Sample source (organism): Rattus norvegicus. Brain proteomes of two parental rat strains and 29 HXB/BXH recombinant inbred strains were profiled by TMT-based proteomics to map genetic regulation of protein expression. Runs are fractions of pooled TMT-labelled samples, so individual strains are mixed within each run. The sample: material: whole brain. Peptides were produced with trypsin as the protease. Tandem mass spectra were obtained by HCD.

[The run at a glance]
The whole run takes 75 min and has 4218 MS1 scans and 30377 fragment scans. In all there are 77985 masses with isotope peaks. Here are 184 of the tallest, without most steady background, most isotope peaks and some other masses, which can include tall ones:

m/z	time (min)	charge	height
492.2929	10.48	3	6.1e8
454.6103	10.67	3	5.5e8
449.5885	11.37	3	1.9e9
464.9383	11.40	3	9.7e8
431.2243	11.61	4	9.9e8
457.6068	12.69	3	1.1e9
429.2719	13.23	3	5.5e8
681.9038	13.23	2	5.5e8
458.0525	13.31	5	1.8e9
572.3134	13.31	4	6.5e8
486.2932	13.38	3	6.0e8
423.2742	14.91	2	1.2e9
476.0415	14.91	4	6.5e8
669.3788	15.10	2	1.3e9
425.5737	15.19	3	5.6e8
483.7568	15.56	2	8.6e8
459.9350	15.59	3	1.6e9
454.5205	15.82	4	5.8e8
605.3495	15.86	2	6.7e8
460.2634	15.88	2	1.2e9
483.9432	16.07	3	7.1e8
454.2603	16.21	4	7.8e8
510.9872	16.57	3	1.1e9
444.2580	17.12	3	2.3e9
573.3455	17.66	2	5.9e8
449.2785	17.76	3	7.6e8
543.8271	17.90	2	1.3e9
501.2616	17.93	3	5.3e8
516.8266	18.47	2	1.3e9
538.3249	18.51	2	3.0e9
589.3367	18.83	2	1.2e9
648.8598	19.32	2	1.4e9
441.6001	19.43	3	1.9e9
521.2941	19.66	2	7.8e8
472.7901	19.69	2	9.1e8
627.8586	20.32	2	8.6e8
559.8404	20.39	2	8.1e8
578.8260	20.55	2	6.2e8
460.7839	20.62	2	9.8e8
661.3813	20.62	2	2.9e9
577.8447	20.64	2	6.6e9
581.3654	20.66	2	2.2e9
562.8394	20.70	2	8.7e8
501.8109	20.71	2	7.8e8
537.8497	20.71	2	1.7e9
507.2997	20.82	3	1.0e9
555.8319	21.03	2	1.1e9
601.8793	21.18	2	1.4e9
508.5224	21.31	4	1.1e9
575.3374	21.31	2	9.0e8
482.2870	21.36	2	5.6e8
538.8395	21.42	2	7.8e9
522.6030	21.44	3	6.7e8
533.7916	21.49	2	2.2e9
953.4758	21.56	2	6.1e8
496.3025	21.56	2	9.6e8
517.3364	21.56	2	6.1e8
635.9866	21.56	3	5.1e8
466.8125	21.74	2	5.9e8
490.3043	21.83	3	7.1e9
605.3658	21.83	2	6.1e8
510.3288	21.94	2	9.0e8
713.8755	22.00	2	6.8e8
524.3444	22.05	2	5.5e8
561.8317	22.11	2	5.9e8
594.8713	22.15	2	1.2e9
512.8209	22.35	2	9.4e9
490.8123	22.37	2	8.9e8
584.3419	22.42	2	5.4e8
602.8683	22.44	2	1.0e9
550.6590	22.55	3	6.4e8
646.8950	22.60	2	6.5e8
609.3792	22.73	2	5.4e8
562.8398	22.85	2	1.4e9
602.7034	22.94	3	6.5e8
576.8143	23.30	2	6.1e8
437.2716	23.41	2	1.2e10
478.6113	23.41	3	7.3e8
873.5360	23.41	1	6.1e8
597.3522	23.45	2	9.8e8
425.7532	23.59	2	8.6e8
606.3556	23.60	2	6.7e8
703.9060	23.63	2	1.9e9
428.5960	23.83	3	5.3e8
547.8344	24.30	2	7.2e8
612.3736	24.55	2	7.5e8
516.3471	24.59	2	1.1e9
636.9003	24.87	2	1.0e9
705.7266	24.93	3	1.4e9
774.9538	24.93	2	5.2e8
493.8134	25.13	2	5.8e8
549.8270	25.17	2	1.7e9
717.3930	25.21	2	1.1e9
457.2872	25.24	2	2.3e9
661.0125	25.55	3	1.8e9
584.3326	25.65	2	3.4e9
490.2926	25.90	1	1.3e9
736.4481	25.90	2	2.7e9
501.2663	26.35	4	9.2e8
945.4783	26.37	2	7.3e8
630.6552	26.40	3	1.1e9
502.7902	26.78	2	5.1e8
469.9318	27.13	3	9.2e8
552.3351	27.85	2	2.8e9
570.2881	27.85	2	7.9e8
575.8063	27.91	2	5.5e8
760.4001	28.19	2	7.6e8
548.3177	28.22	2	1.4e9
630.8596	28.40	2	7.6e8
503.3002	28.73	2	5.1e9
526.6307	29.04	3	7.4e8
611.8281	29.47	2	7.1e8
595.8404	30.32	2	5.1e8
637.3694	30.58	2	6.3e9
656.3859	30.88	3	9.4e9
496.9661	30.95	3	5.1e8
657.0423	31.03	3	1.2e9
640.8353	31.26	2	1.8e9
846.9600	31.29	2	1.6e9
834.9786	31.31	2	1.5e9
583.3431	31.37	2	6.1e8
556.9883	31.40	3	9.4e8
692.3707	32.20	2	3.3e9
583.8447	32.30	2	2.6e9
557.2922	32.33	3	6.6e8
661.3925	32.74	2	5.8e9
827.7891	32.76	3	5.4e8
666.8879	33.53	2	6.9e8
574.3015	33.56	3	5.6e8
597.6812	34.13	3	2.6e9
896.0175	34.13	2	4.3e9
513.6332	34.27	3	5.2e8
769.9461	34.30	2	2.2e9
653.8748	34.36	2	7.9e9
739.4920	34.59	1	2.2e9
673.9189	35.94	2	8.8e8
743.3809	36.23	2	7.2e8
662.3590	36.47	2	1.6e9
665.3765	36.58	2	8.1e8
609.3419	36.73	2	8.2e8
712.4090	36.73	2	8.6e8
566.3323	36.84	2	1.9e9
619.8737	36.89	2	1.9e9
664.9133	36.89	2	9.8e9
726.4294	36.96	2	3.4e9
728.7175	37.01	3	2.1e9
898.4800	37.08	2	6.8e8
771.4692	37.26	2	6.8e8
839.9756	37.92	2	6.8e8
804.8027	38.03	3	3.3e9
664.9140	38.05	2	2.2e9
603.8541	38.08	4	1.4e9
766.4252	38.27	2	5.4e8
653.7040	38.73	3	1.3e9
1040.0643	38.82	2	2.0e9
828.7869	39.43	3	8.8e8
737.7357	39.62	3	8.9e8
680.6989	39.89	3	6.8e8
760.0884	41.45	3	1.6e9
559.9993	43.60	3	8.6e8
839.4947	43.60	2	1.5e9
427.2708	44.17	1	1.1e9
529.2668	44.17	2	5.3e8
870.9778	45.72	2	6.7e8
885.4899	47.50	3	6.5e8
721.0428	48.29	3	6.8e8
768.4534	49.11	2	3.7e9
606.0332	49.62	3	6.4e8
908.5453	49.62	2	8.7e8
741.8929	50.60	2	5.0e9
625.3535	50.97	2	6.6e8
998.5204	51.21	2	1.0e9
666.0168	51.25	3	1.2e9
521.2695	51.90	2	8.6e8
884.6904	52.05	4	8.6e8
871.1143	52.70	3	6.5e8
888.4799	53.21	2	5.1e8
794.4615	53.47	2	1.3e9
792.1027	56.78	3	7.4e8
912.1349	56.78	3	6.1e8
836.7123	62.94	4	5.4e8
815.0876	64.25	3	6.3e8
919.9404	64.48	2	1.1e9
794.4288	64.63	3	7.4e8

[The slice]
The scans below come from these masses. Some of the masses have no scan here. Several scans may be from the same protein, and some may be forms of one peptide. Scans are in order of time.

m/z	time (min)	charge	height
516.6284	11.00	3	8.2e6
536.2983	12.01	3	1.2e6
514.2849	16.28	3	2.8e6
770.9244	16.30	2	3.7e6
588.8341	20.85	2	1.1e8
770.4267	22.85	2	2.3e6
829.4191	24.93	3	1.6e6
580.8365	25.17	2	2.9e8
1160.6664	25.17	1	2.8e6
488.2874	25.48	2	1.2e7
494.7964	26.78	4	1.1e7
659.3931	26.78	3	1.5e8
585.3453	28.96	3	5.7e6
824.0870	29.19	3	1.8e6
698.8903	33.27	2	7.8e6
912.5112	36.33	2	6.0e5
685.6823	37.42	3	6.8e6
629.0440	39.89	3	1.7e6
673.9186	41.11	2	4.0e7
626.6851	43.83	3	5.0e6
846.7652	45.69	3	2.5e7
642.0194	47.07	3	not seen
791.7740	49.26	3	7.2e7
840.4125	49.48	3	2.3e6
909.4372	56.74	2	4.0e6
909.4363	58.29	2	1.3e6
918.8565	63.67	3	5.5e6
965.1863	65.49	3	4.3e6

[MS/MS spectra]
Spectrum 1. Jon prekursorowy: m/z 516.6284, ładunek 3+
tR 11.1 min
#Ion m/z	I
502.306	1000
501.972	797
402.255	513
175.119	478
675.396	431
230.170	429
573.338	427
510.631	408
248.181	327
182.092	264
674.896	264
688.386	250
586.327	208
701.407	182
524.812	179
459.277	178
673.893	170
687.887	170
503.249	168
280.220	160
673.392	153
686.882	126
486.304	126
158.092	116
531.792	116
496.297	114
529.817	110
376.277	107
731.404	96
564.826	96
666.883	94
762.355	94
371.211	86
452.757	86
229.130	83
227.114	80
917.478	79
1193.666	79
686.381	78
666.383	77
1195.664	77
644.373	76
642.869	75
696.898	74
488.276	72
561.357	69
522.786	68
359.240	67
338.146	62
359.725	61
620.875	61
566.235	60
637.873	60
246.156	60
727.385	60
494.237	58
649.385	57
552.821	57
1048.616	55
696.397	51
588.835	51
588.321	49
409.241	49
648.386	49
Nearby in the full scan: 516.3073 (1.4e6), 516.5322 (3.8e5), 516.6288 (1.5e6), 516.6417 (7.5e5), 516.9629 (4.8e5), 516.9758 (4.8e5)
Hits:
#1 (+229.16)-RATTSASASPTLR, highly likely
Source protein: Auxilin (Dnajc6, A0A0G2JY26)
Explained peaks: [(175.119, "y1"), (486.304, "y4"), (573.338, "y5"), (644.373, "y6"), (731.404, "y7"), (409.241, "b6++"), (452.757, "b7++"), (488.276, "b8++"), (531.792, "b9++"), (158.092, "y1-NH3"), (522.786, "b9-H2O++"), (230.170, "cleaved tag")]

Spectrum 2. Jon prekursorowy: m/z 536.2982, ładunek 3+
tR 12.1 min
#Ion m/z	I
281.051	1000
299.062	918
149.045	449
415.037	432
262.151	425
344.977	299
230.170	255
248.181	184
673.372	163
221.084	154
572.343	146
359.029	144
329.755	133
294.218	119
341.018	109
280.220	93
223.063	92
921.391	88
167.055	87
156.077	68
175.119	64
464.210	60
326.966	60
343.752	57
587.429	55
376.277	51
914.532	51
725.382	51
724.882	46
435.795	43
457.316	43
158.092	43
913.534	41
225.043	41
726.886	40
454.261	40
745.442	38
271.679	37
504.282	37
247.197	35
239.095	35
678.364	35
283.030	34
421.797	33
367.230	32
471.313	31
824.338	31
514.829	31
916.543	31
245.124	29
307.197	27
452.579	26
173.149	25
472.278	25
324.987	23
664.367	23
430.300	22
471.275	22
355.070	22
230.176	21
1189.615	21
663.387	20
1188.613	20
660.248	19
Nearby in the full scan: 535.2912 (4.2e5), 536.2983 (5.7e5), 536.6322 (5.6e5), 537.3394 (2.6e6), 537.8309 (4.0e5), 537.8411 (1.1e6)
Hits:
#1 (+229.16)-K(+229.16)VPSASDSDSR, almost certain
Source protein: Hepatoma-derived growth factor-related protein 2 (Hdgfl2, Q925G1)
Explained peaks: [(175.119, "y1"), (262.151, "y2"), (464.210, "y4"), (824.338, "y8"), (921.391, "y9"), (587.429, "b1"), (294.218, "b1++"), (343.752, "b2++"), (435.795, "b4++"), (471.313, "b5++"), (514.829, "b6++"), (572.343, "b7++"), (673.372, "b9++"), (158.092, "y1-NH3"), (245.124, "y2-NH3"), (664.367, "b9-H2O++"), (230.170, "cleaved tag")]

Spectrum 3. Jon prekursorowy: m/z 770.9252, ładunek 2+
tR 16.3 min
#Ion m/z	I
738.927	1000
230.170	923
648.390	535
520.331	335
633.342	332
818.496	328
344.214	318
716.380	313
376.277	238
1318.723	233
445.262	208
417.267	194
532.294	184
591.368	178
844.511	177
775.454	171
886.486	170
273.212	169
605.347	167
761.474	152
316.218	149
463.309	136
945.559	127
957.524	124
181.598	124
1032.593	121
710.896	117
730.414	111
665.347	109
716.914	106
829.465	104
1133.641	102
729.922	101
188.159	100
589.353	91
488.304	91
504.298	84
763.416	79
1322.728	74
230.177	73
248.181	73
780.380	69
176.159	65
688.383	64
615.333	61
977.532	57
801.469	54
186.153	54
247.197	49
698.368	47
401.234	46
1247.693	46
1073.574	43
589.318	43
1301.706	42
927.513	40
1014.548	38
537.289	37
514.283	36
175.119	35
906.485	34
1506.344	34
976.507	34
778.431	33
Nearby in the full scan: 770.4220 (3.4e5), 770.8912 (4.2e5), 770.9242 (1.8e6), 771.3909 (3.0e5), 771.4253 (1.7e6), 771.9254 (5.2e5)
Hits:
#1 (+229.16)-NTSTM(+15.99)IGAGSK(+229.16), almost certain
Source protein: Serine/threonine-protein kinase PAK 1 (Pak1, P35465)
Explained peaks: [(376.277, "y1"), (463.309, "y2"), (520.331, "y3"), (591.368, "y4"), (648.390, "y5"), (761.474, "y6"), (344.214, "b1"), (445.262, "b2"), (532.294, "b3"), (633.342, "b4"), (780.380, "b5"), (844.511, "y7-CH4SO"), (945.559, "y8-CH4SO"), (1032.593, "y9-CH4SO"), (1133.641, "y10-CH4SO"), (514.283, "b3-H2O"), (615.333, "b4-H2O"), (716.380, "b5-CH4SO"), (829.465, "b6-CH4SO"), (886.486, "b7-CH4SO"), (957.524, "b8-CH4SO"), (1014.548, "b9-CH4SO"), (316.218, "a1"), (417.267, "a2"), (504.298, "a3"), (605.347, "a4"), (738.927, "precursor-CH4SO++"), (230.170, "cleaved tag")]

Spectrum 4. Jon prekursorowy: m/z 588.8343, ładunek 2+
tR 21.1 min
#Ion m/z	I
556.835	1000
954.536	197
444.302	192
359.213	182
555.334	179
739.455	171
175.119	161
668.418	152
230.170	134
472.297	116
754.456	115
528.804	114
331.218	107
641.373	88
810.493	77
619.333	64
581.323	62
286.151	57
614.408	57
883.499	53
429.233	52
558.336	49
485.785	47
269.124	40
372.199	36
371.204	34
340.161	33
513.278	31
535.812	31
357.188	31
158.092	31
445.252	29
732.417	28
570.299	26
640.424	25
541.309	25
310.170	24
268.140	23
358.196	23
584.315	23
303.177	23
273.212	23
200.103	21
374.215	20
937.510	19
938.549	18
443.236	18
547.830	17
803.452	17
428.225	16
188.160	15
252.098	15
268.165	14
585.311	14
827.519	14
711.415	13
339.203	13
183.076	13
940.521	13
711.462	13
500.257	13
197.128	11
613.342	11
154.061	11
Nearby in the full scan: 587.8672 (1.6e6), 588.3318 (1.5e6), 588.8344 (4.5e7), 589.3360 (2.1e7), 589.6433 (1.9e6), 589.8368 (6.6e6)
Hits:
#1 (+229.16)-EIM(+15.99)IAAQR, almost certain
Source protein: Cytochrome c oxidase subunit 5B, mitochondrial (Cox5b, P12075)
Explained peaks: [(175.119, "y1"), (303.177, "y2"), (374.215, "y3"), (445.252, "y4"), (558.336, "y5"), (359.213, "b1"), (472.297, "b2"), (619.333, "b3"), (732.417, "b4"), (803.452, "b5"), (158.092, "y1-NH3"), (286.151, "y2-NH3"), (357.188, "y3-NH3"), (428.225, "y4-NH3"), (541.309, "y5-NH3"), (641.373, "y6-CH4SO"), (754.456, "y7-CH4SO"), (555.334, "b3-CH4SO"), (668.418, "b4-CH4SO"), (739.455, "b5-CH4SO"), (810.493, "b6-CH4SO"), (938.549, "b7-CH4SO"), (331.218, "a1"), (444.302, "a2"), (556.835, "precursor-CH4SO++"), (230.170, "cleaved tag")]

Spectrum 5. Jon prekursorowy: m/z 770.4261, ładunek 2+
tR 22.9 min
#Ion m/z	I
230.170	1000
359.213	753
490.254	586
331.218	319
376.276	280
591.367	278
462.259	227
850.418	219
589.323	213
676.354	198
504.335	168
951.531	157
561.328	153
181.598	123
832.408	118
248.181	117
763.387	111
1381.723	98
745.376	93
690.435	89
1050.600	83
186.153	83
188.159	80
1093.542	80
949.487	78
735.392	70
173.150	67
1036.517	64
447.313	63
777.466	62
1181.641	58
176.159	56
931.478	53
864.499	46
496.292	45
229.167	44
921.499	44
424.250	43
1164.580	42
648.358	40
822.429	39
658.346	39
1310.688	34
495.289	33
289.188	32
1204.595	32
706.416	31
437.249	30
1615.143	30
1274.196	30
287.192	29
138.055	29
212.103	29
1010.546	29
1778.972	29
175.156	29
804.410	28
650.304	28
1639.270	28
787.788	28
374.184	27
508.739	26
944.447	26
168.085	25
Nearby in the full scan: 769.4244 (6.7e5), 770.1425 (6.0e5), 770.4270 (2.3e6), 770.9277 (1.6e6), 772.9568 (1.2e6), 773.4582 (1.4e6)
Hits:
#1 (+229.16)-EMVSSSVSGAK(+229.16), almost certain
Source protein: Perilipin (Plin3, A0A8I6A147)
Explained peaks: [(376.276, "y1"), (447.313, "y2"), (504.335, "y3"), (591.367, "y4"), (690.435, "y5"), (777.466, "y6"), (864.499, "y7"), (951.531, "y8"), (1050.600, "y9"), (1181.641, "y10"), (359.213, "b1"), (490.254, "b2"), (589.323, "b3"), (676.354, "b4"), (763.387, "b5"), (850.418, "b6"), (949.487, "b7"), (1036.517, "b8"), (1093.542, "b9"), (1164.580, "b10"), (658.346, "b4-H2O"), (745.376, "b5-H2O"), (832.408, "b6-H2O"), (931.478, "b7-H2O"), (331.218, "a1"), (462.259, "a2"), (561.328, "a3"), (648.358, "a4"), (735.392, "a5"), (822.429, "a6"), (921.499, "a7"), (230.170, "cleaved tag")]

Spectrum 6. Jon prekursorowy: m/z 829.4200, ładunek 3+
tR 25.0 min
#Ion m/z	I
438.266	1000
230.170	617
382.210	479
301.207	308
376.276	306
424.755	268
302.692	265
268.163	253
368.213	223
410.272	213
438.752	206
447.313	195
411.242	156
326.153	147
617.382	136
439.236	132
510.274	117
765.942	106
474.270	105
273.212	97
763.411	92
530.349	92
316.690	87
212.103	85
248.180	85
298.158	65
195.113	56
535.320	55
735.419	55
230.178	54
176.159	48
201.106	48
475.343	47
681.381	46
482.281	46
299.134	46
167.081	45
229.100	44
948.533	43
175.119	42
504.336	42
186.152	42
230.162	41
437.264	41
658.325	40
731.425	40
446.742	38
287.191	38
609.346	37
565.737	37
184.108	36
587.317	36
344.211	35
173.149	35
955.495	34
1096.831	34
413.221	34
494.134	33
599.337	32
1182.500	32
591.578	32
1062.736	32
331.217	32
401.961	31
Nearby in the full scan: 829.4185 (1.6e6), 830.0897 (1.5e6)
Hits:
#1 (+229.16)-AHPPMIAVGSDDSSPNSM(+15.99)AK(+229.16), almost certain
Source protein: Nucleoporin SEH1 (rCG_46902, A6IXW2)
Explained peaks: [(376.276, "y1"), (447.313, "y2"), (681.381, "y4"), (446.742, "y6++"), (301.207, "b1"), (438.266, "b2"), (535.320, "b3"), (268.163, "b3++"), (316.690, "b4++"), (763.411, "b5"), (382.210, "b5++"), (438.752, "b6++"), (474.270, "b7++"), (530.349, "y3-CH4SO"), (617.382, "y4-CH4SO"), (731.425, "y5-CH4SO"), (273.212, "a1"), (410.272, "a2"), (735.419, "a5"), (184.108, "int. PN-CO"), (195.113, "int. PP"), (201.106, "int. PM-CO"), (212.103, "int. PN"), (229.100, "int. PM"), (299.134, "int. SPN"), (326.153, "int. PPM"), (413.221, "int. PMIA"), (439.236, "int. PPMI"), (510.274, "int. PPMIA"), (609.346, "int. PPMIAV"), (230.170, "cleaved tag")]

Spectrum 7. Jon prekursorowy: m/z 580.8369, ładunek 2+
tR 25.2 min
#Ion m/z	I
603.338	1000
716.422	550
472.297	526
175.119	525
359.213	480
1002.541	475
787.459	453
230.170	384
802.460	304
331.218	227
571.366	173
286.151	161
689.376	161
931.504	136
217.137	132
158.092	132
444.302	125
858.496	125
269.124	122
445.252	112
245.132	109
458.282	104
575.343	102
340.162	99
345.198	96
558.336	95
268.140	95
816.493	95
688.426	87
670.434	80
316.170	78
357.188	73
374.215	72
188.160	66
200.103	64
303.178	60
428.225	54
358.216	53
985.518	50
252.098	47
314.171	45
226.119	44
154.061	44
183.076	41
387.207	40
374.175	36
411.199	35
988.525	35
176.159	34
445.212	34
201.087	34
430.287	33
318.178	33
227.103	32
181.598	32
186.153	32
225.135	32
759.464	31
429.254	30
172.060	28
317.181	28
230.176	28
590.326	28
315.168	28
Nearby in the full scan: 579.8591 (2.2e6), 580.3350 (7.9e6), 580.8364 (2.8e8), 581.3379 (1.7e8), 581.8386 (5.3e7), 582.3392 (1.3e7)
Compared with scan 4, the neutral mass is about 15.99 Da lighter. Recurring here: scan 4's b1, b2, y1, y2, y3, y4 and y5. Shifted by that mass: that scan's b3 to 603.338, b4 to 716.422, b5 to 787.459.
Hits:
#1 (+229.16)-EIMIAAQR, almost certain
Source protein: Cytochrome c oxidase subunit 5B, mitochondrial (Cox5b, P12075)
Explained peaks: [(175.119, "y1"), (303.178, "y2"), (374.215, "y3"), (445.252, "y4"), (558.336, "y5"), (689.376, "y6"), (802.460, "y7"), (359.213, "b1"), (472.297, "b2"), (603.338, "b3"), (716.422, "b4"), (787.459, "b5"), (858.496, "b6"), (158.092, "y1-NH3"), (286.151, "y2-NH3"), (357.188, "y3-NH3"), (428.225, "y4-NH3"), (331.218, "a1"), (444.302, "a2"), (575.343, "a3"), (688.426, "a4"), (759.464, "a5"), (200.103, "int. AQ"), (217.137, "int. IM-CO"), (245.132, "int. IM"), (316.170, "int. MIA"), (358.216, "int. IMI"), (387.207, "int. MIAA"), (429.254, "int. IMIA"), (230.170, "cleaved tag")]

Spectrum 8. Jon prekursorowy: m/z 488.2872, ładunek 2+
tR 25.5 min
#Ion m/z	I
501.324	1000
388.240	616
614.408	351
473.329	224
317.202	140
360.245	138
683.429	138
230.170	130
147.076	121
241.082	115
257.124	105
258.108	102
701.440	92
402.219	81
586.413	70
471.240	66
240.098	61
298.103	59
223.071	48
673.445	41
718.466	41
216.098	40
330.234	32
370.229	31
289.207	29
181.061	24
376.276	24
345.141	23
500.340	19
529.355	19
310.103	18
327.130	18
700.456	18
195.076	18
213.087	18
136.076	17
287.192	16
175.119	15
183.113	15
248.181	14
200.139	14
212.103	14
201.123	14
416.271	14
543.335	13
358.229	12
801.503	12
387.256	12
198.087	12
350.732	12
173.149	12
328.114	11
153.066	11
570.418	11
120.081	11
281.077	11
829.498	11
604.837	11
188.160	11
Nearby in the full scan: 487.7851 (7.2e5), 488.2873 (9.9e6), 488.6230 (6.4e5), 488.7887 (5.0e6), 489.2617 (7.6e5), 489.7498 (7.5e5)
Hits:
#1 (+229.16)-SALLSQQ, almost certain
Source protein: LRR binding FLII interacting protein 1 (Lrrfip1, A0A8I6A6Y5)
Explained peaks: [(147.076, "y1"), (317.202, "b1"), (388.240, "b2"), (501.324, "b3"), (614.408, "b4"), (701.440, "b5"), (829.498, "b6"), (257.124, "y2-H2O"), (258.108, "y2-NH3"), (345.141, "y3-NH3"), (370.229, "b2-H2O"), (683.429, "b5-H2O"), (289.207, "a1"), (360.245, "a2"), (473.329, "a3"), (586.413, "a4"), (673.445, "a5"), (801.503, "a6"), (183.113, "int. LS-H2O"), (198.087, "int. SQ-H2O"), (201.123, "int. LS"), (216.098, "int. SQ"), (230.170, "cleaved tag")]

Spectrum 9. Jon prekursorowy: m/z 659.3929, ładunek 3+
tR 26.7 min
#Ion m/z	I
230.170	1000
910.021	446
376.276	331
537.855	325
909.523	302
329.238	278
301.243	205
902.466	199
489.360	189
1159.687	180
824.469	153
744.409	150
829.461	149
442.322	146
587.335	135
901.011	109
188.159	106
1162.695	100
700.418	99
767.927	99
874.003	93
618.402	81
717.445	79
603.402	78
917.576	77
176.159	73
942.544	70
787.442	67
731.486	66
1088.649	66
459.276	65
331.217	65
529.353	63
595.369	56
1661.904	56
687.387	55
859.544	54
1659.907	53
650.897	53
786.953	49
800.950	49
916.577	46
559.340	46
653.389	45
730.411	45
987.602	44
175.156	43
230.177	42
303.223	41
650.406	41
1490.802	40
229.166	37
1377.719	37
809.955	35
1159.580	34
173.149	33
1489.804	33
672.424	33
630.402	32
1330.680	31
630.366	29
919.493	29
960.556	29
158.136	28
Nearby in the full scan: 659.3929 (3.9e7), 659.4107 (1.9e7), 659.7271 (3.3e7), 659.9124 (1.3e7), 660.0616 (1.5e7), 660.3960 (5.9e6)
Hits:
#1 (+229.16)-VLSEEDK(+229.16)NNIK(+229.16), almost certain
Source protein: a variant or close relative of Hemoglobin subunit alpha-1/2 (Hba1, P01946)
Explained peaks: [(376.276, "y1"), (489.360, "y2"), (603.402, "y3"), (717.445, "y4"), (537.855, "y5++"), (595.369, "y6++"), (767.927, "y9++"), (824.469, "y10++"), (329.238, "b1"), (442.322, "b2"), (529.353, "b3"), (787.442, "b5"), (902.466, "b6"), (630.366, "b7++"), (687.387, "b8++"), (744.409, "b9++"), (800.950, "b10++"), (700.418, "y4-NH3"), (301.243, "a1"), (653.389, "precursor-H2O+++"), (230.170, "cleaved tag")]
Probable second peptide in the scan: (+229.16)-TQQLELK(+229.16), 2+, precursor 659.41. Ions: b2 459.276, b3 587.335, y3 618.402, y4 731.486, b5 829.461, y5 859.544, b6 942.544, y6 987.602

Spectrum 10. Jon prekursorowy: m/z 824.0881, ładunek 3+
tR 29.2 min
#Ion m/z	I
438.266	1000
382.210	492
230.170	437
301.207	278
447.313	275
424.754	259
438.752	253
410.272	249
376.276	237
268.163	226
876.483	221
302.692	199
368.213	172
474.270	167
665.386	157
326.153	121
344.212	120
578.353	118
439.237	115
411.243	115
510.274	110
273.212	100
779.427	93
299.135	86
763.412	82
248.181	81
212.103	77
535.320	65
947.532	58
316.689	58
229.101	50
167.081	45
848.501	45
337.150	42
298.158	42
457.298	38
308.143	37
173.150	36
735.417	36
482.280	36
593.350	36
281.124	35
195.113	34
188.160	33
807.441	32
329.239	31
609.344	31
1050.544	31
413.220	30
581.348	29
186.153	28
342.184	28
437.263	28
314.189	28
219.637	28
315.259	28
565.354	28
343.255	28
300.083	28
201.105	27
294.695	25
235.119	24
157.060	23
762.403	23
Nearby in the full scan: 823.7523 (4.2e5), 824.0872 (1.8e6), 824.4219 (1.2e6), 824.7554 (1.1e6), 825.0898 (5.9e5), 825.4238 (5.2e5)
Compared with scan 6, the neutral mass is about 16.00 Da lighter. Shared peaks include that scan's b3++, b4++, b5, b5++, b6++, b7++, y1 and y2. Shifted by that mass: scan 6's y4 to 665.386.
Hits:
#1 (+229.16)-AHPPMIAVGSDDSSPNSMAK(+229.16), almost certain
Source protein: Nucleoporin SEH1 (rCG_46902, A6IXW2)
Explained peaks: [(376.276, "y1"), (447.313, "y2"), (578.353, "y3"), (665.386, "y4"), (779.427, "y5"), (1050.544, "y8"), (301.207, "b1"), (438.266, "b2"), (219.637, "b2++"), (535.320, "b3"), (268.163, "b3++"), (316.689, "b4++"), (763.412, "b5"), (382.210, "b5++"), (438.752, "b6++"), (947.532, "b7"), (474.270, "b7++"), (762.403, "y5-NH3"), (273.212, "a1"), (410.272, "a2"), (735.417, "a5"), (195.113, "int. PP"), (201.105, "int. PM-CO"), (212.103, "int. PN"), (229.101, "int. PM"), (235.119, "int. HP"), (281.124, "int. SPN-H2O"), (299.135, "int. SPN"), (326.153, "int. PPM"), (342.184, "int. PMI"), (413.220, "int. PMIA"), (439.237, "int. PPMI"), (510.274, "int. PPMIA"), (609.344, "int. PPMIAV"), (230.170, "cleaved tag")]

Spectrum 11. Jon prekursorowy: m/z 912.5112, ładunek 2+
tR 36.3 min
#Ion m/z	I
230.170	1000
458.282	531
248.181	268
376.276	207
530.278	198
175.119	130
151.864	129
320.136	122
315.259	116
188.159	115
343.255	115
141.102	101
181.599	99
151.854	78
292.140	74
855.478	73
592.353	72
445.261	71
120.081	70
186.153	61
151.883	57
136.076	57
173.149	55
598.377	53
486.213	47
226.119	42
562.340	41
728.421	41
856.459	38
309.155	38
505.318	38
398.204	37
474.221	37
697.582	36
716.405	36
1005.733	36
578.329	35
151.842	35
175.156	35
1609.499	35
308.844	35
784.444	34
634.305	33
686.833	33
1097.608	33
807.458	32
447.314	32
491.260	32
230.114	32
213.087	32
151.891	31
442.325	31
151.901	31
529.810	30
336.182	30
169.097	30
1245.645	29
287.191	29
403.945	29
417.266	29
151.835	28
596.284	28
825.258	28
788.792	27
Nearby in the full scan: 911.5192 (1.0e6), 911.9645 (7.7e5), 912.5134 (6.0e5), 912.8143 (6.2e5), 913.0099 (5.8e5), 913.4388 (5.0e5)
Hits:
#1 (+229.16)-LDPATGALYTSEK(+229.16), almost certain
Source protein: FAT atypical cadherin 1 (Fat1, A0A8I6AQL3)
Explained peaks: [(376.276, "y1"), (505.318, "y2"), (592.353, "y3"), (856.459, "y5"), (1097.608, "y8"), (343.255, "b1"), (458.282, "b2"), (784.444, "b6"), (855.478, "b7"), (315.259, "a1"), (230.114, "int. ATG"), (398.204, "int. PATGA"), (136.076, "Y immonium"), (230.170, "cleaved tag")]

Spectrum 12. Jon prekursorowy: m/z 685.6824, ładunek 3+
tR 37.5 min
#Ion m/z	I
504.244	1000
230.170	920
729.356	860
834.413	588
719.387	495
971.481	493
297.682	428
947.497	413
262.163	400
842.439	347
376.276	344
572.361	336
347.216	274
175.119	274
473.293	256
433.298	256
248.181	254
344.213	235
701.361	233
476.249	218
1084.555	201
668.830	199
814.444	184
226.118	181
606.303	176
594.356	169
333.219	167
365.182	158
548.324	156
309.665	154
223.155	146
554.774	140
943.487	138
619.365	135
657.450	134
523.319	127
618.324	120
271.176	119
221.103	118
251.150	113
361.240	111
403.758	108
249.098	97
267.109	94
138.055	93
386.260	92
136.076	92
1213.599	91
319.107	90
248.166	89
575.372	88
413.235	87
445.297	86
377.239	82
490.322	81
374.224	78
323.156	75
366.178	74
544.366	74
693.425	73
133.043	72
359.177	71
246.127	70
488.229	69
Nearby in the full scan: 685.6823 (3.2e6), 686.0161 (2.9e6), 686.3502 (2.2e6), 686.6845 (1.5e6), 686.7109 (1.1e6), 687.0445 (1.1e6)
Hits:
#1 (+229.16)-NC(+57.02)PQLEHLDLTGC(+57.02)LR, almost certain
Source protein: F-box/LRR-repeat protein 15 (Fbxl15, D4ABB4)
Explained peaks: [(175.119, "y1"), (606.303, "y5"), (719.387, "y6"), (834.413, "y7"), (947.497, "y8"), (1084.555, "y9"), (1213.599, "y10"), (344.213, "b1"), (504.244, "b2"), (729.356, "b4"), (842.439, "b5"), (971.481, "b6"), (554.774, "b7++"), (668.830, "b9++"), (271.176, "y2-NH3"), (488.229, "y4-NH3"), (476.249, "a2"), (701.361, "a4"), (814.444, "a5"), (943.487, "a6"), (223.155, "int. HL-CO"), (226.118, "int. PQ"), (249.098, "int. EH-H2O"), (251.150, "int. HL"), (267.109, "int. EH"), (319.107, "int. TGC(+57.02)"), (366.178, "int. HLD"), (133.043, "C(cam) immonium"), (230.170, "cleaved tag")]

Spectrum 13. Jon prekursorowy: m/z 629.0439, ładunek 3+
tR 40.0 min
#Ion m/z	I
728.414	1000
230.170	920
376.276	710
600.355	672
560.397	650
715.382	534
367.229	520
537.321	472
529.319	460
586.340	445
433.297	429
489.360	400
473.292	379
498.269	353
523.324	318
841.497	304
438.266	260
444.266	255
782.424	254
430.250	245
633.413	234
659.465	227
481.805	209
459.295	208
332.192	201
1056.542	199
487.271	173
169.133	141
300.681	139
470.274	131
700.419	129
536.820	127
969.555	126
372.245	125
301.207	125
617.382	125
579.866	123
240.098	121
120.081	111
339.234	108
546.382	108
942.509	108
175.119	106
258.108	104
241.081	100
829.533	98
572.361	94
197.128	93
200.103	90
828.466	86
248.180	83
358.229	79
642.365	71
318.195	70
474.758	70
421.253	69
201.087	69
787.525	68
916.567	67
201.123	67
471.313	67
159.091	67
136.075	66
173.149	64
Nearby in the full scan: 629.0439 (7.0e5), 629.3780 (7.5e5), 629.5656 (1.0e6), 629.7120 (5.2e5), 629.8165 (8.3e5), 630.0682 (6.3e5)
Hits:
#1 (+229.16)-AEVAQLQEQVALK(+229.16), almost certain
Source protein: PPFIA binding protein 2 (Ppfibp2, A0A8I5ZVX1)
Explained peaks: [(376.276, "y1"), (489.360, "y2"), (560.397, "y3"), (659.465, "y4"), (787.525, "y5"), (916.567, "y6"), (301.207, "b1"), (430.250, "b2"), (529.319, "b3"), (600.355, "b4"), (728.414, "b5"), (841.497, "b6"), (969.555, "b7"), (572.361, "a4"), (700.419, "a5"), (230.170, "cleaved tag")]

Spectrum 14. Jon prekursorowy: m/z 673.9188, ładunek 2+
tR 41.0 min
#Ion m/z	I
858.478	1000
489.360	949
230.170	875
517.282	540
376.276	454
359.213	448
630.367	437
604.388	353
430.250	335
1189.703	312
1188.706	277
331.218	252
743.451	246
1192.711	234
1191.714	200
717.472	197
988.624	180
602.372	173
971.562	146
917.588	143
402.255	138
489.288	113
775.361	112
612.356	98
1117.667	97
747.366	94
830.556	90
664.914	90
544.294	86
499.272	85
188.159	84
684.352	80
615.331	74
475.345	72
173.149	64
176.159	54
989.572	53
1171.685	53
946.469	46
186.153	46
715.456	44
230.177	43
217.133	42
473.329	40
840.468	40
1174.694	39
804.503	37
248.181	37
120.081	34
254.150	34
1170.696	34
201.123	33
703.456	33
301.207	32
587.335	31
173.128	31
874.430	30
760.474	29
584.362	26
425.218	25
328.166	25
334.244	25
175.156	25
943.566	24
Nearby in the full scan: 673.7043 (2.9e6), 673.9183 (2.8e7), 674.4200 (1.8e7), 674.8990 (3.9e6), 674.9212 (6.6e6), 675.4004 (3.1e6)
Hits:
#1 (+229.16)-EASLLDLK(+229.16), almost certain
Source protein: ELKS/Rab6-interacting/CAST family member 1 (Erc1, Q811U3)
Explained peaks: [(376.276, "y1"), (489.360, "y2"), (604.388, "y3"), (717.472, "y4"), (830.556, "y5"), (917.588, "y6"), (988.624, "y7"), (359.213, "b1"), (430.250, "b2"), (517.282, "b3"), (630.367, "b4"), (743.451, "b5"), (858.478, "b6"), (971.562, "b7"), (499.272, "b3-H2O"), (612.356, "b4-H2O"), (840.468, "b6-H2O"), (331.218, "a1"), (402.255, "a2"), (489.288, "a3"), (602.372, "a4"), (715.456, "a5"), (943.566, "a7"), (664.914, "precursor-H2O++"), (173.128, "int. SL-CO"), (201.123, "int. SL"), (230.170, "cleaved tag")]
Probable second peptide in the scan: (+229.16)-AENAC(+57.02)VPPFTVEVK(+229.16), 3+, precursor 673.71. Ions: y2 475.345, b3 544.294, b4 615.331, y4 703.456, b5 775.361, y5 804.503, b6 874.430

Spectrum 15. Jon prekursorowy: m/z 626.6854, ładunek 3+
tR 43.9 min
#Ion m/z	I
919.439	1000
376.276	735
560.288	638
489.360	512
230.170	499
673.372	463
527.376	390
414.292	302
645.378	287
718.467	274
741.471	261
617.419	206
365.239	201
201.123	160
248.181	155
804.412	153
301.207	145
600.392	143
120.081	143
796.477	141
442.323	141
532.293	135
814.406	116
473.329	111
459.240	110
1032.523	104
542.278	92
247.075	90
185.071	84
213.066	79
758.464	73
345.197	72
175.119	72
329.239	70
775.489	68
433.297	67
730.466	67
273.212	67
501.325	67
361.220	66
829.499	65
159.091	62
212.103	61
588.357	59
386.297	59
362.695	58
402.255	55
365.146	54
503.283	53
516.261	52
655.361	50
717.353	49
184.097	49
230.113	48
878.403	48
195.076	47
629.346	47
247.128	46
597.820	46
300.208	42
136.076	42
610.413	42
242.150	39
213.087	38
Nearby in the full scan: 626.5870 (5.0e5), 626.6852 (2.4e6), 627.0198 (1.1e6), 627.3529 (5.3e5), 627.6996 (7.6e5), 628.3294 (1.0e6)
Hits:
#1 (+229.16)-DNTIMDLQTQLK(+229.16), almost certain
Source protein: ELKS/Rab6-interacting/CAST family member 1 (Erc1, Q811U3)
Explained peaks: [(376.276, "y1"), (489.360, "y2"), (617.419, "y3"), (718.467, "y4"), (345.197, "b1"), (459.240, "b2"), (560.288, "b3"), (673.372, "b4"), (804.412, "b5"), (919.439, "b6"), (1032.523, "b7"), (600.392, "y3-NH3"), (829.499, "y5-NH3"), (542.278, "b3-H2O"), (655.361, "b4-H2O"), (532.293, "a3"), (645.378, "a4"), (212.103, "int. QT-H2O"), (230.113, "int. QT"), (242.150, "int. LQ"), (247.075, "int. MD"), (230.170, "cleaved tag")]

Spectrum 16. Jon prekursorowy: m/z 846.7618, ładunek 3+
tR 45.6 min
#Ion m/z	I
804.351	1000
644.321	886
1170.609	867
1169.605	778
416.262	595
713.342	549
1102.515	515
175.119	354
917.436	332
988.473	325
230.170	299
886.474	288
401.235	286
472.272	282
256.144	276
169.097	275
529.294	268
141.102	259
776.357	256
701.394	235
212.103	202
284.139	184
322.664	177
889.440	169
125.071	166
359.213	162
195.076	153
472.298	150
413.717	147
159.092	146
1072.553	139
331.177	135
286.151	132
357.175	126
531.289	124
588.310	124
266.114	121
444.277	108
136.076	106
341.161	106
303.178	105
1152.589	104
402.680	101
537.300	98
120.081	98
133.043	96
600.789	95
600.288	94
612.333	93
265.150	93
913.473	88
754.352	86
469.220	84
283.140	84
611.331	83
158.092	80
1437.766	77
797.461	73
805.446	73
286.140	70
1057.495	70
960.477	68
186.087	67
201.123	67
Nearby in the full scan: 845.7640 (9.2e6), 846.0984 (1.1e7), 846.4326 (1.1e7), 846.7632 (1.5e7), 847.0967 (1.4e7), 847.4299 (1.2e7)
Hits:
#1 (+229.16)-GNAGDC(+57.02)LANPAVPWGQGIDIQR, almost certain
Source protein: Glutamate receptor 1 (Gria1, P19490)
Explained peaks: [(175.119, "y1"), (303.178, "y2"), (416.262, "y3"), (531.289, "y4"), (701.394, "y6"), (886.474, "y8"), (1072.553, "y9"), (1169.605, "y10"), (401.235, "b2"), (472.272, "b3"), (529.294, "b4"), (644.321, "b5"), (804.351, "b6"), (917.436, "b7"), (988.473, "b8"), (1102.515, "b9"), (158.092, "y1-NH3"), (286.151, "y2-NH3"), (1152.589, "y10-NH3"), (444.277, "a3"), (776.357, "a6"), (889.440, "a7"), (960.477, "a8"), (141.102, "int. PA-CO"), (169.097, "int. PA"), (186.087, "int. NA"), (212.103, "int. NP"), (256.144, "int. PW-CO"), (283.140, "int. ANP"), (284.139, "int. PW"), (286.140, "int. GID"), (341.161, "int. PWG"), (357.175, "int. DIQ"), (469.220, "int. PWGQ"), (133.043, "C(cam) immonium"), (159.092, "W immonium"), (230.170, "cleaved tag"), (1170.609, "y10 isotope")]

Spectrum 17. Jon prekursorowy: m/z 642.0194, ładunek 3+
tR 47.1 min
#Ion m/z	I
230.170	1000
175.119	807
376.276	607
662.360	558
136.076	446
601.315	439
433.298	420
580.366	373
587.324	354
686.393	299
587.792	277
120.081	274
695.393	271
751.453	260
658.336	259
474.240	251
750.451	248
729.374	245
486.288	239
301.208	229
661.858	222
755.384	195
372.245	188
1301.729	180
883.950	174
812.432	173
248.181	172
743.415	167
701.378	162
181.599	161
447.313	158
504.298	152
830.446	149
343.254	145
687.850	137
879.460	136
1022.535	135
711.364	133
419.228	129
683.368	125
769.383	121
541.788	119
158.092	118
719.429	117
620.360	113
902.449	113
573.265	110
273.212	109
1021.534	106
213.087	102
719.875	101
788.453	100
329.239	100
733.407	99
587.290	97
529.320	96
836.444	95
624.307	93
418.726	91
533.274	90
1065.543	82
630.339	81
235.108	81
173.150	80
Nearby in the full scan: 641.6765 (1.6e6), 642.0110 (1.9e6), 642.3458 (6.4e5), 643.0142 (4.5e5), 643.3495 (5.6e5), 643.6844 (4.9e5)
Hits:
#1 (+229.16)-EDLVGSASGALDFGK(+229.16), almost certain
Source protein: Aggrecan core protein (Acan, P07897)
Explained peaks: [(376.276, "y1"), (433.298, "y2"), (580.366, "y3"), (695.393, "y4"), (474.240, "b2"), (587.324, "b3"), (686.393, "b4"), (743.415, "b5"), (830.446, "b6"), (812.432, "b6-H2O"), (120.081, "F immonium"), (230.170, "cleaved tag")]

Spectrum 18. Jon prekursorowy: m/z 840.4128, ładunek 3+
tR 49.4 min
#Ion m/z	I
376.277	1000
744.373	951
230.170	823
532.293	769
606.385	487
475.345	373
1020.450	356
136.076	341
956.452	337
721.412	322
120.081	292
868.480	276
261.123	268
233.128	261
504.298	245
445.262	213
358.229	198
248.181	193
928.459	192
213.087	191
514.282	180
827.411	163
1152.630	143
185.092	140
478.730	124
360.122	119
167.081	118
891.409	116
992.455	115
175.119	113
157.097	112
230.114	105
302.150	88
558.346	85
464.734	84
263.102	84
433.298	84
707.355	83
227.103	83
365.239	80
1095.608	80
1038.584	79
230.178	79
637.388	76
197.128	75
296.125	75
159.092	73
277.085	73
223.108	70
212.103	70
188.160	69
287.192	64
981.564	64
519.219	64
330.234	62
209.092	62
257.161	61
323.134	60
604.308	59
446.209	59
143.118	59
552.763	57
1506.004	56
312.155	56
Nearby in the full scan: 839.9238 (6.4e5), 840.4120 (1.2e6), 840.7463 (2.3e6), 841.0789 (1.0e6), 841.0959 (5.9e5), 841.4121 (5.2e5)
Hits:
#1 (+229.16)-GASSPDM(+15.99)EPSYGGGLFDMVK(+229.16), almost certain
Source protein: Auxilin (Dnajc6, A0A0G2JY26)
Explained peaks: [(376.277, "y1"), (475.345, "y2"), (606.385, "y3"), (721.412, "y4"), (868.480, "y5"), (981.564, "y6"), (1038.584, "y7"), (1095.608, "y8"), (1152.630, "y9"), (287.192, "b1"), (358.229, "b2"), (445.262, "b3"), (532.293, "b4"), (744.373, "b6"), (891.409, "b7"), (1020.450, "b8"), (514.282, "b4-H2O"), (827.411, "b7-CH4SO"), (956.452, "b8-CH4SO"), (330.234, "a2"), (504.298, "a4"), (992.455, "a8"), (157.097, "int. SP-CO"), (167.081, "int. SP-H2O"), (185.092, "int. SP"), (209.092, "int. EP-H2O"), (213.087, "int. PD"), (227.103, "int. EP"), (263.102, "int. FD"), (277.085, "int. M(+15.99)E"), (360.122, "int. PDM(+15.99)"), (519.219, "int. PSYGGG"), (120.081, "F immonium"), (136.076, "Y immonium"), (230.170, "cleaved tag")]

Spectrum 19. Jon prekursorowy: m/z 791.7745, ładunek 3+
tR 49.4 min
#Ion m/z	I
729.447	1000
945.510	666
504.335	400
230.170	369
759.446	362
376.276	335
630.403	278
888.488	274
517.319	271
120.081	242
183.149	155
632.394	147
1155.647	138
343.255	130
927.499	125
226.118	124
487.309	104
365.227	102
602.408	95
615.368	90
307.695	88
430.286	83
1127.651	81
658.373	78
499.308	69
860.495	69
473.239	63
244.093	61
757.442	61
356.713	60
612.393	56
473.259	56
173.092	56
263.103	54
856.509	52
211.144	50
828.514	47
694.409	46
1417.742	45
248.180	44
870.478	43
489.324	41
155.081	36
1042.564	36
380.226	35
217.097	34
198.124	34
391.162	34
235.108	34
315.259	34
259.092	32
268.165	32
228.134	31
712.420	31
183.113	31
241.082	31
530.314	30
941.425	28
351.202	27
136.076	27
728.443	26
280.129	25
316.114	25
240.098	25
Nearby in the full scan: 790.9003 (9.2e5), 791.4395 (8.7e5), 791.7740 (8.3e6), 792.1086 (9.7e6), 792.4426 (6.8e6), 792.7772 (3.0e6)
Hits:
#1 (+229.16)-LSSIEEGPLFDQVPQQK(+229.16), almost certain
Source protein: Microtubule-associated protein (Map4, A0A8I5ZRQ1)
Explained peaks: [(376.276, "y1"), (504.335, "y2"), (632.394, "y3"), (729.447, "y4"), (365.227, "y4++"), (828.514, "y5"), (343.255, "b1"), (430.286, "b2"), (517.319, "b3"), (630.403, "b4"), (759.446, "b5"), (888.488, "b6"), (945.510, "b7"), (1042.564, "b8"), (1155.647, "b9"), (1417.742, "b11"), (487.309, "y2-NH3"), (615.368, "y3-NH3"), (712.420, "y4-NH3"), (356.713, "y4-NH3++"), (499.308, "b3-H2O"), (612.393, "b4-H2O"), (870.478, "b6-H2O"), (927.499, "b7-H2O"), (315.259, "a1"), (489.324, "a3"), (602.408, "a4"), (860.495, "a6"), (1127.651, "a9"), (155.081, "int. GP"), (183.149, "int. PL-CO"), (198.124, "int. PQ-CO"), (211.144, "int. PL"), (226.118, "int. PQ"), (228.134, "int. QV"), (235.108, "int. FD-CO"), (241.082, "int. EE-H2O"), (244.093, "int. DQ"), (259.092, "int. EE"), (263.103, "int. FD"), (268.165, "int. GPL"), (316.114, "int. EEG"), (391.162, "int. FDQ"), (473.239, "int. PLFD"), (120.081, "F immonium"), (230.170, "cleaved tag")]

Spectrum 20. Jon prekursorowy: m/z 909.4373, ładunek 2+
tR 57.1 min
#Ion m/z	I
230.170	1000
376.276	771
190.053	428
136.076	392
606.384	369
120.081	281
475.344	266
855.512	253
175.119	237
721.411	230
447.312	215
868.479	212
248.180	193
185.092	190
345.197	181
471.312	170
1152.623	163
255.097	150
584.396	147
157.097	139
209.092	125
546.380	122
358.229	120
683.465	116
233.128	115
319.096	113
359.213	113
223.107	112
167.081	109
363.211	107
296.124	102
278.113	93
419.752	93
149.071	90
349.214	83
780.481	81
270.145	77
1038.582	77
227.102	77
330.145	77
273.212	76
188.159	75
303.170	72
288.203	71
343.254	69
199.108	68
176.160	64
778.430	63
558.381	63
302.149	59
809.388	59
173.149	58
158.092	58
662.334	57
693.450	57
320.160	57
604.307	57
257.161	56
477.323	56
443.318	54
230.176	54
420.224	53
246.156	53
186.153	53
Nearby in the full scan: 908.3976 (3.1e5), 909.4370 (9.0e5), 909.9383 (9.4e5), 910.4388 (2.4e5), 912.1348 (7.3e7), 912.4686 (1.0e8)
Relative to scan 18, the neutral mass is about 701.36 Da lighter. The peaks in common include scan 18's y1, y2, y3, y4, y5, y7 and y9. Shifted by that mass: that scan's b7 to 190.053 (b1 here), b8 to 319.096 (b2 here).
Hits:
#1 (+42.01)-M(+15.99)EPSYGGGLFDMVK(+229.16), almost certain
Source protein: Auxilin (Dnajc6, A0A0G2JY26)
Explained peaks: [(376.276, "y1"), (475.344, "y2"), (606.384, "y3"), (721.411, "y4"), (868.479, "y5"), (1038.582, "y7"), (1152.623, "y9"), (190.053, "b1"), (319.096, "b2"), (255.097, "b2-CH4SO"), (278.113, "int. YGG"), (120.081, "F immonium"), (136.076, "Y immonium"), (230.170, "cleaved tag")]

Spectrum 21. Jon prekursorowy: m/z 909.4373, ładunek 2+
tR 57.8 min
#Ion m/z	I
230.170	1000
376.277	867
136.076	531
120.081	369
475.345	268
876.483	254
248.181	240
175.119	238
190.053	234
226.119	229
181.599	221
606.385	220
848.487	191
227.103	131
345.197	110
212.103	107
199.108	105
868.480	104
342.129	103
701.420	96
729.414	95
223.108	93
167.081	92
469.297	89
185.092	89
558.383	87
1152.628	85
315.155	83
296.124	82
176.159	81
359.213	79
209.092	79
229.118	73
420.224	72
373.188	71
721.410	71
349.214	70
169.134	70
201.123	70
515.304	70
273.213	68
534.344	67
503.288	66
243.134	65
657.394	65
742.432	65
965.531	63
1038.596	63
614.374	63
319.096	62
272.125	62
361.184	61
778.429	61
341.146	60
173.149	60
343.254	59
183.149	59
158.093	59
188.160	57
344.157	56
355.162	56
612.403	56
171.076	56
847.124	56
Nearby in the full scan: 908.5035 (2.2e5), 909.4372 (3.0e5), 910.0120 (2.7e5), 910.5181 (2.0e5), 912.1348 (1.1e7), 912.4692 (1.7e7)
Same precursor as scan 20. The peaks in common include that scan's b1, b2, y1, y2, y3, y4, y5 and y9.
Hits:
#1 (+42.01)-M(+15.99)EPSYGGGLFDMVK(+229.16), almost certain
Source protein: Auxilin (Dnajc6, A0A0G2JY26)
Explained peaks: [(376.277, "y1"), (475.345, "y2"), (606.385, "y3"), (721.410, "y4"), (868.480, "y5"), (1152.628, "y9"), (190.053, "b1"), (319.096, "b2"), (120.081, "F immonium"), (136.076, "Y immonium"), (230.170, "cleaved tag")]

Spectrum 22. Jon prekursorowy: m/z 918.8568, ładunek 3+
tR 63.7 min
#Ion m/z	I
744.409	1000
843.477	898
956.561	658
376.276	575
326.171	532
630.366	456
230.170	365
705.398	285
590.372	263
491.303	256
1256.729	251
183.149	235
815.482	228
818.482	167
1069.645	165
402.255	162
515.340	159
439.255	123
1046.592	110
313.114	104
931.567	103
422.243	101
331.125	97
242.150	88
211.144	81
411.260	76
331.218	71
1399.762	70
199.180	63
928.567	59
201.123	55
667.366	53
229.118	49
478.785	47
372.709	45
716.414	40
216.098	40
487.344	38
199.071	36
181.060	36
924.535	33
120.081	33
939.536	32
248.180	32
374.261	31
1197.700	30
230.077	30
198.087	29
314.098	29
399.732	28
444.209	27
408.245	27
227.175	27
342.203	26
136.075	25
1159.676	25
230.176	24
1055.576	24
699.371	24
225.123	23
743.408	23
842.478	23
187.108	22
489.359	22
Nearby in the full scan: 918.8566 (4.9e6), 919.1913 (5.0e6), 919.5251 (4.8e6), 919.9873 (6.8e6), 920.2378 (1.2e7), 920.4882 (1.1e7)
Hits:
#1 (+229.16)-TAIDNVLIQSDVPIDLLDVDK(+229.16), almost certain
Source protein: Bardet-Biedl syndrome 7 protein homolog (Bbs7, Q66H90)
Explained peaks: [(376.276, "y1"), (491.303, "y2"), (590.372, "y3"), (705.398, "y4"), (818.482, "y5"), (931.567, "y6"), (1046.592, "y7"), (1159.676, "y8"), (1256.729, "y9"), (331.218, "b1"), (402.255, "b2"), (515.340, "b3"), (630.366, "b4"), (744.409, "b5"), (843.477, "b6"), (956.561, "b7"), (1069.645, "b8"), (1197.700, "b9"), (1399.762, "b11"), (939.536, "b7-NH3"), (374.261, "a2"), (487.344, "a3"), (716.414, "a5"), (815.482, "a6"), (928.567, "a7"), (183.149, "int. PI-CO"), (198.087, "int. QS-H2O"), (199.180, "int. LI-CO"), (201.123, "int. ID-CO"), (211.144, "int. PI"), (216.098, "int. QS"), (227.175, "int. LI"), (229.118, "int. ID"), (230.077, "int. DN"), (242.150, "int. IQ"), (313.114, "int. QSD-H2O"), (326.171, "int. PID"), (331.125, "int. QSD"), (342.203, "int. IDL"), (439.255, "int. PIDL"), (444.209, "int. IQSD"), (667.366, "int. PIDLLD"), (230.170, "cleaved tag")]

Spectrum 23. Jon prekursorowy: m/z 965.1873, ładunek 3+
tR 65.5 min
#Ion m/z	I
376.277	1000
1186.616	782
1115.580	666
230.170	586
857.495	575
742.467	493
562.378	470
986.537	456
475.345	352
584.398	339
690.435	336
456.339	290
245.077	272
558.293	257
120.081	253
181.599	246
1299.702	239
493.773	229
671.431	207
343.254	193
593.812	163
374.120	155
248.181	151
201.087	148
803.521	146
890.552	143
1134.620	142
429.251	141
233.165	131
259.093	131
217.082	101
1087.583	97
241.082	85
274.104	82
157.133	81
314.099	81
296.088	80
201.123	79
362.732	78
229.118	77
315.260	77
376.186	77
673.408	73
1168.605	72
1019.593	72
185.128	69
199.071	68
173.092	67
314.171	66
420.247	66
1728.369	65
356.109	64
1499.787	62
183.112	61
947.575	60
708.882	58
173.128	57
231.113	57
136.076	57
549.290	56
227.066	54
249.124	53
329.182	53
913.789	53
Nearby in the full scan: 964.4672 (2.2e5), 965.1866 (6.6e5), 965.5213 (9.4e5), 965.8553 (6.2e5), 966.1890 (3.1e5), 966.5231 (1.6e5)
Hits:
#1 (+229.16)-LLQSADEEAIAEFLDESLQSVK(+229.16), almost certain
Source protein: RCG37077, isoform CRA_b (Mtrf1, A6HTZ0)
Explained peaks: [(376.277, "y1"), (475.345, "y2"), (562.378, "y3"), (690.435, "y4"), (803.521, "y5"), (890.552, "y6"), (1019.593, "y7"), (1134.620, "y8"), (343.254, "b1"), (456.339, "b2"), (584.398, "b3"), (671.431, "b4"), (742.467, "b5"), (857.495, "b6"), (986.537, "b7"), (1115.580, "b8"), (1186.616, "b9"), (1299.702, "b10"), (1499.787, "b12"), (673.408, "y4-NH3"), (1168.605, "b9-H2O"), (315.260, "a1"), (1087.583, "a8"), (157.133, "int. AI-CO"), (173.092, "int. EA-CO"), (173.128, "int. SL-CO"), (183.112, "int. SL-H2O"), (185.128, "int. AI"), (199.071, "int. ES-H2O"), (201.087, "int. EA"), (201.123, "int. SL"), (217.082, "int. ES"), (227.066, "int. DE-H2O"), (229.118, "int. LD"), (241.082, "int. EE-H2O"), (245.077, "int. DE"), (259.093, "int. EE"), (274.104, "int. SAD"), (314.171, "int. EAI"), (329.182, "int. LQS"), (356.109, "int. DEE-H2O"), (374.120, "int. DEE"), (376.186, "int. FLD"), (120.081, "F immonium"), (230.170, "cleaved tag")]

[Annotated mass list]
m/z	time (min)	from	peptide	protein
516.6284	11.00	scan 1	(+229.16)-RATTSASASPTLR	Dnajc6
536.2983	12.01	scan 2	(+229.16)-K(+229.16)VPSASDSDSR	Hdgfl2
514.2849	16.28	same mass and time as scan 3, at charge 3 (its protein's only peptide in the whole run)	(+229.16)-NTSTM(+15.99)IGAGSK(+229.16)	Pak1 (rests on one peptide)
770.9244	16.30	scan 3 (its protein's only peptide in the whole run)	(+229.16)-NTSTM(+15.99)IGAGSK(+229.16)	Pak1 (rests on one peptide)
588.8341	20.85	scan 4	(+229.16)-EIM(+15.99)IAAQR	Cox5b
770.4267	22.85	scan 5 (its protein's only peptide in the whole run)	(+229.16)-EMVSSSVSGAK(+229.16)	Plin3 (rests on one peptide)
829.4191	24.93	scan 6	(+229.16)-AHPPMIAVGSDDSSPNSM(+15.99)AK(+229.16)	Nucleoporin SEH1 (A6IXW2)
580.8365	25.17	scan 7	(+229.16)-EIMIAAQR	Cox5b
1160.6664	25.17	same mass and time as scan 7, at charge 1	(+229.16)-EIMIAAQR	Cox5b
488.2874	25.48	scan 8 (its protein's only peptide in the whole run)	(+229.16)-SALLSQQ	Lrrfip1 (rests on one peptide)
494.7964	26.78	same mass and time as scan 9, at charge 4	(+229.16)-VLSEEDK(+229.16)NNIK(+229.16)	a variant or close relative of Hba1
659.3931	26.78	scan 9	(+229.16)-VLSEEDK(+229.16)NNIK(+229.16)	a variant or close relative of Hba1
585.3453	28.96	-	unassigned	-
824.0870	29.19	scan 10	(+229.16)-AHPPMIAVGSDDSSPNSMAK(+229.16)	Nucleoporin SEH1 (A6IXW2)
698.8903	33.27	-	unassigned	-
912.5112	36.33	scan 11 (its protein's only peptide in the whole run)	(+229.16)-LDPATGALYTSEK(+229.16)	Fat1 (rests on one peptide)
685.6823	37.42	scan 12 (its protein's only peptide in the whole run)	(+229.16)-NC(+57.02)PQLEHLDLTGC(+57.02)LR	Fbxl15 (rests on one peptide)
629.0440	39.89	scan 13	(+229.16)-AEVAQLQEQVALK(+229.16)	Ppfibp2
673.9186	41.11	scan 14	(+229.16)-EASLLDLK(+229.16)	Erc1
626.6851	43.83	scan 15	(+229.16)-DNTIMDLQTQLK(+229.16)	Erc1
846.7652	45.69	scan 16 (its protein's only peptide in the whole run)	(+229.16)-GNAGDC(+57.02)LANPAVPWGQGIDIQR	Gria1 (rests on one peptide)
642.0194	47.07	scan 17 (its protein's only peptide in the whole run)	(+229.16)-EDLVGSASGALDFGK(+229.16)	Acan (rests on one peptide)
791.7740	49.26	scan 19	(+229.16)-LSSIEEGPLFDQVPQQK(+229.16)	Map4
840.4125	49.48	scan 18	(+229.16)-GASSPDM(+15.99)EPSYGGGLFDMVK(+229.16)	Dnajc6
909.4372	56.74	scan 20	(+42.01)-M(+15.99)EPSYGGGLFDMVK(+229.16)	Dnajc6
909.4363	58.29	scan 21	(+42.01)-M(+15.99)EPSYGGGLFDMVK(+229.16)	Dnajc6
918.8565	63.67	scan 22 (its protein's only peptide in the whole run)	(+229.16)-TAIDNVLIQSDVPIDLLDVDK(+229.16)	Bbs7 (rests on one peptide)
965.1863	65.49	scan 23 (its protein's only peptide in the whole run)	(+229.16)-LLQSADEEAIAEFLDESLQSVK(+229.16)	Mtrf1 (rests on one peptide)

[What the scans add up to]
- Scans 1, 18, 20 and 21: 3 peptides of Auxilin (Dnajc6, A0A0G2JY26). These scans cover residues 33-52 and 587-599 of its 938 residues.
- Scans 14 and 15: 2 peptides of ELKS/Rab6-interacting/CAST family member 1 (Erc1, Q811U3). These scans cover residues 148-159 and 644-651 of its 948 residues.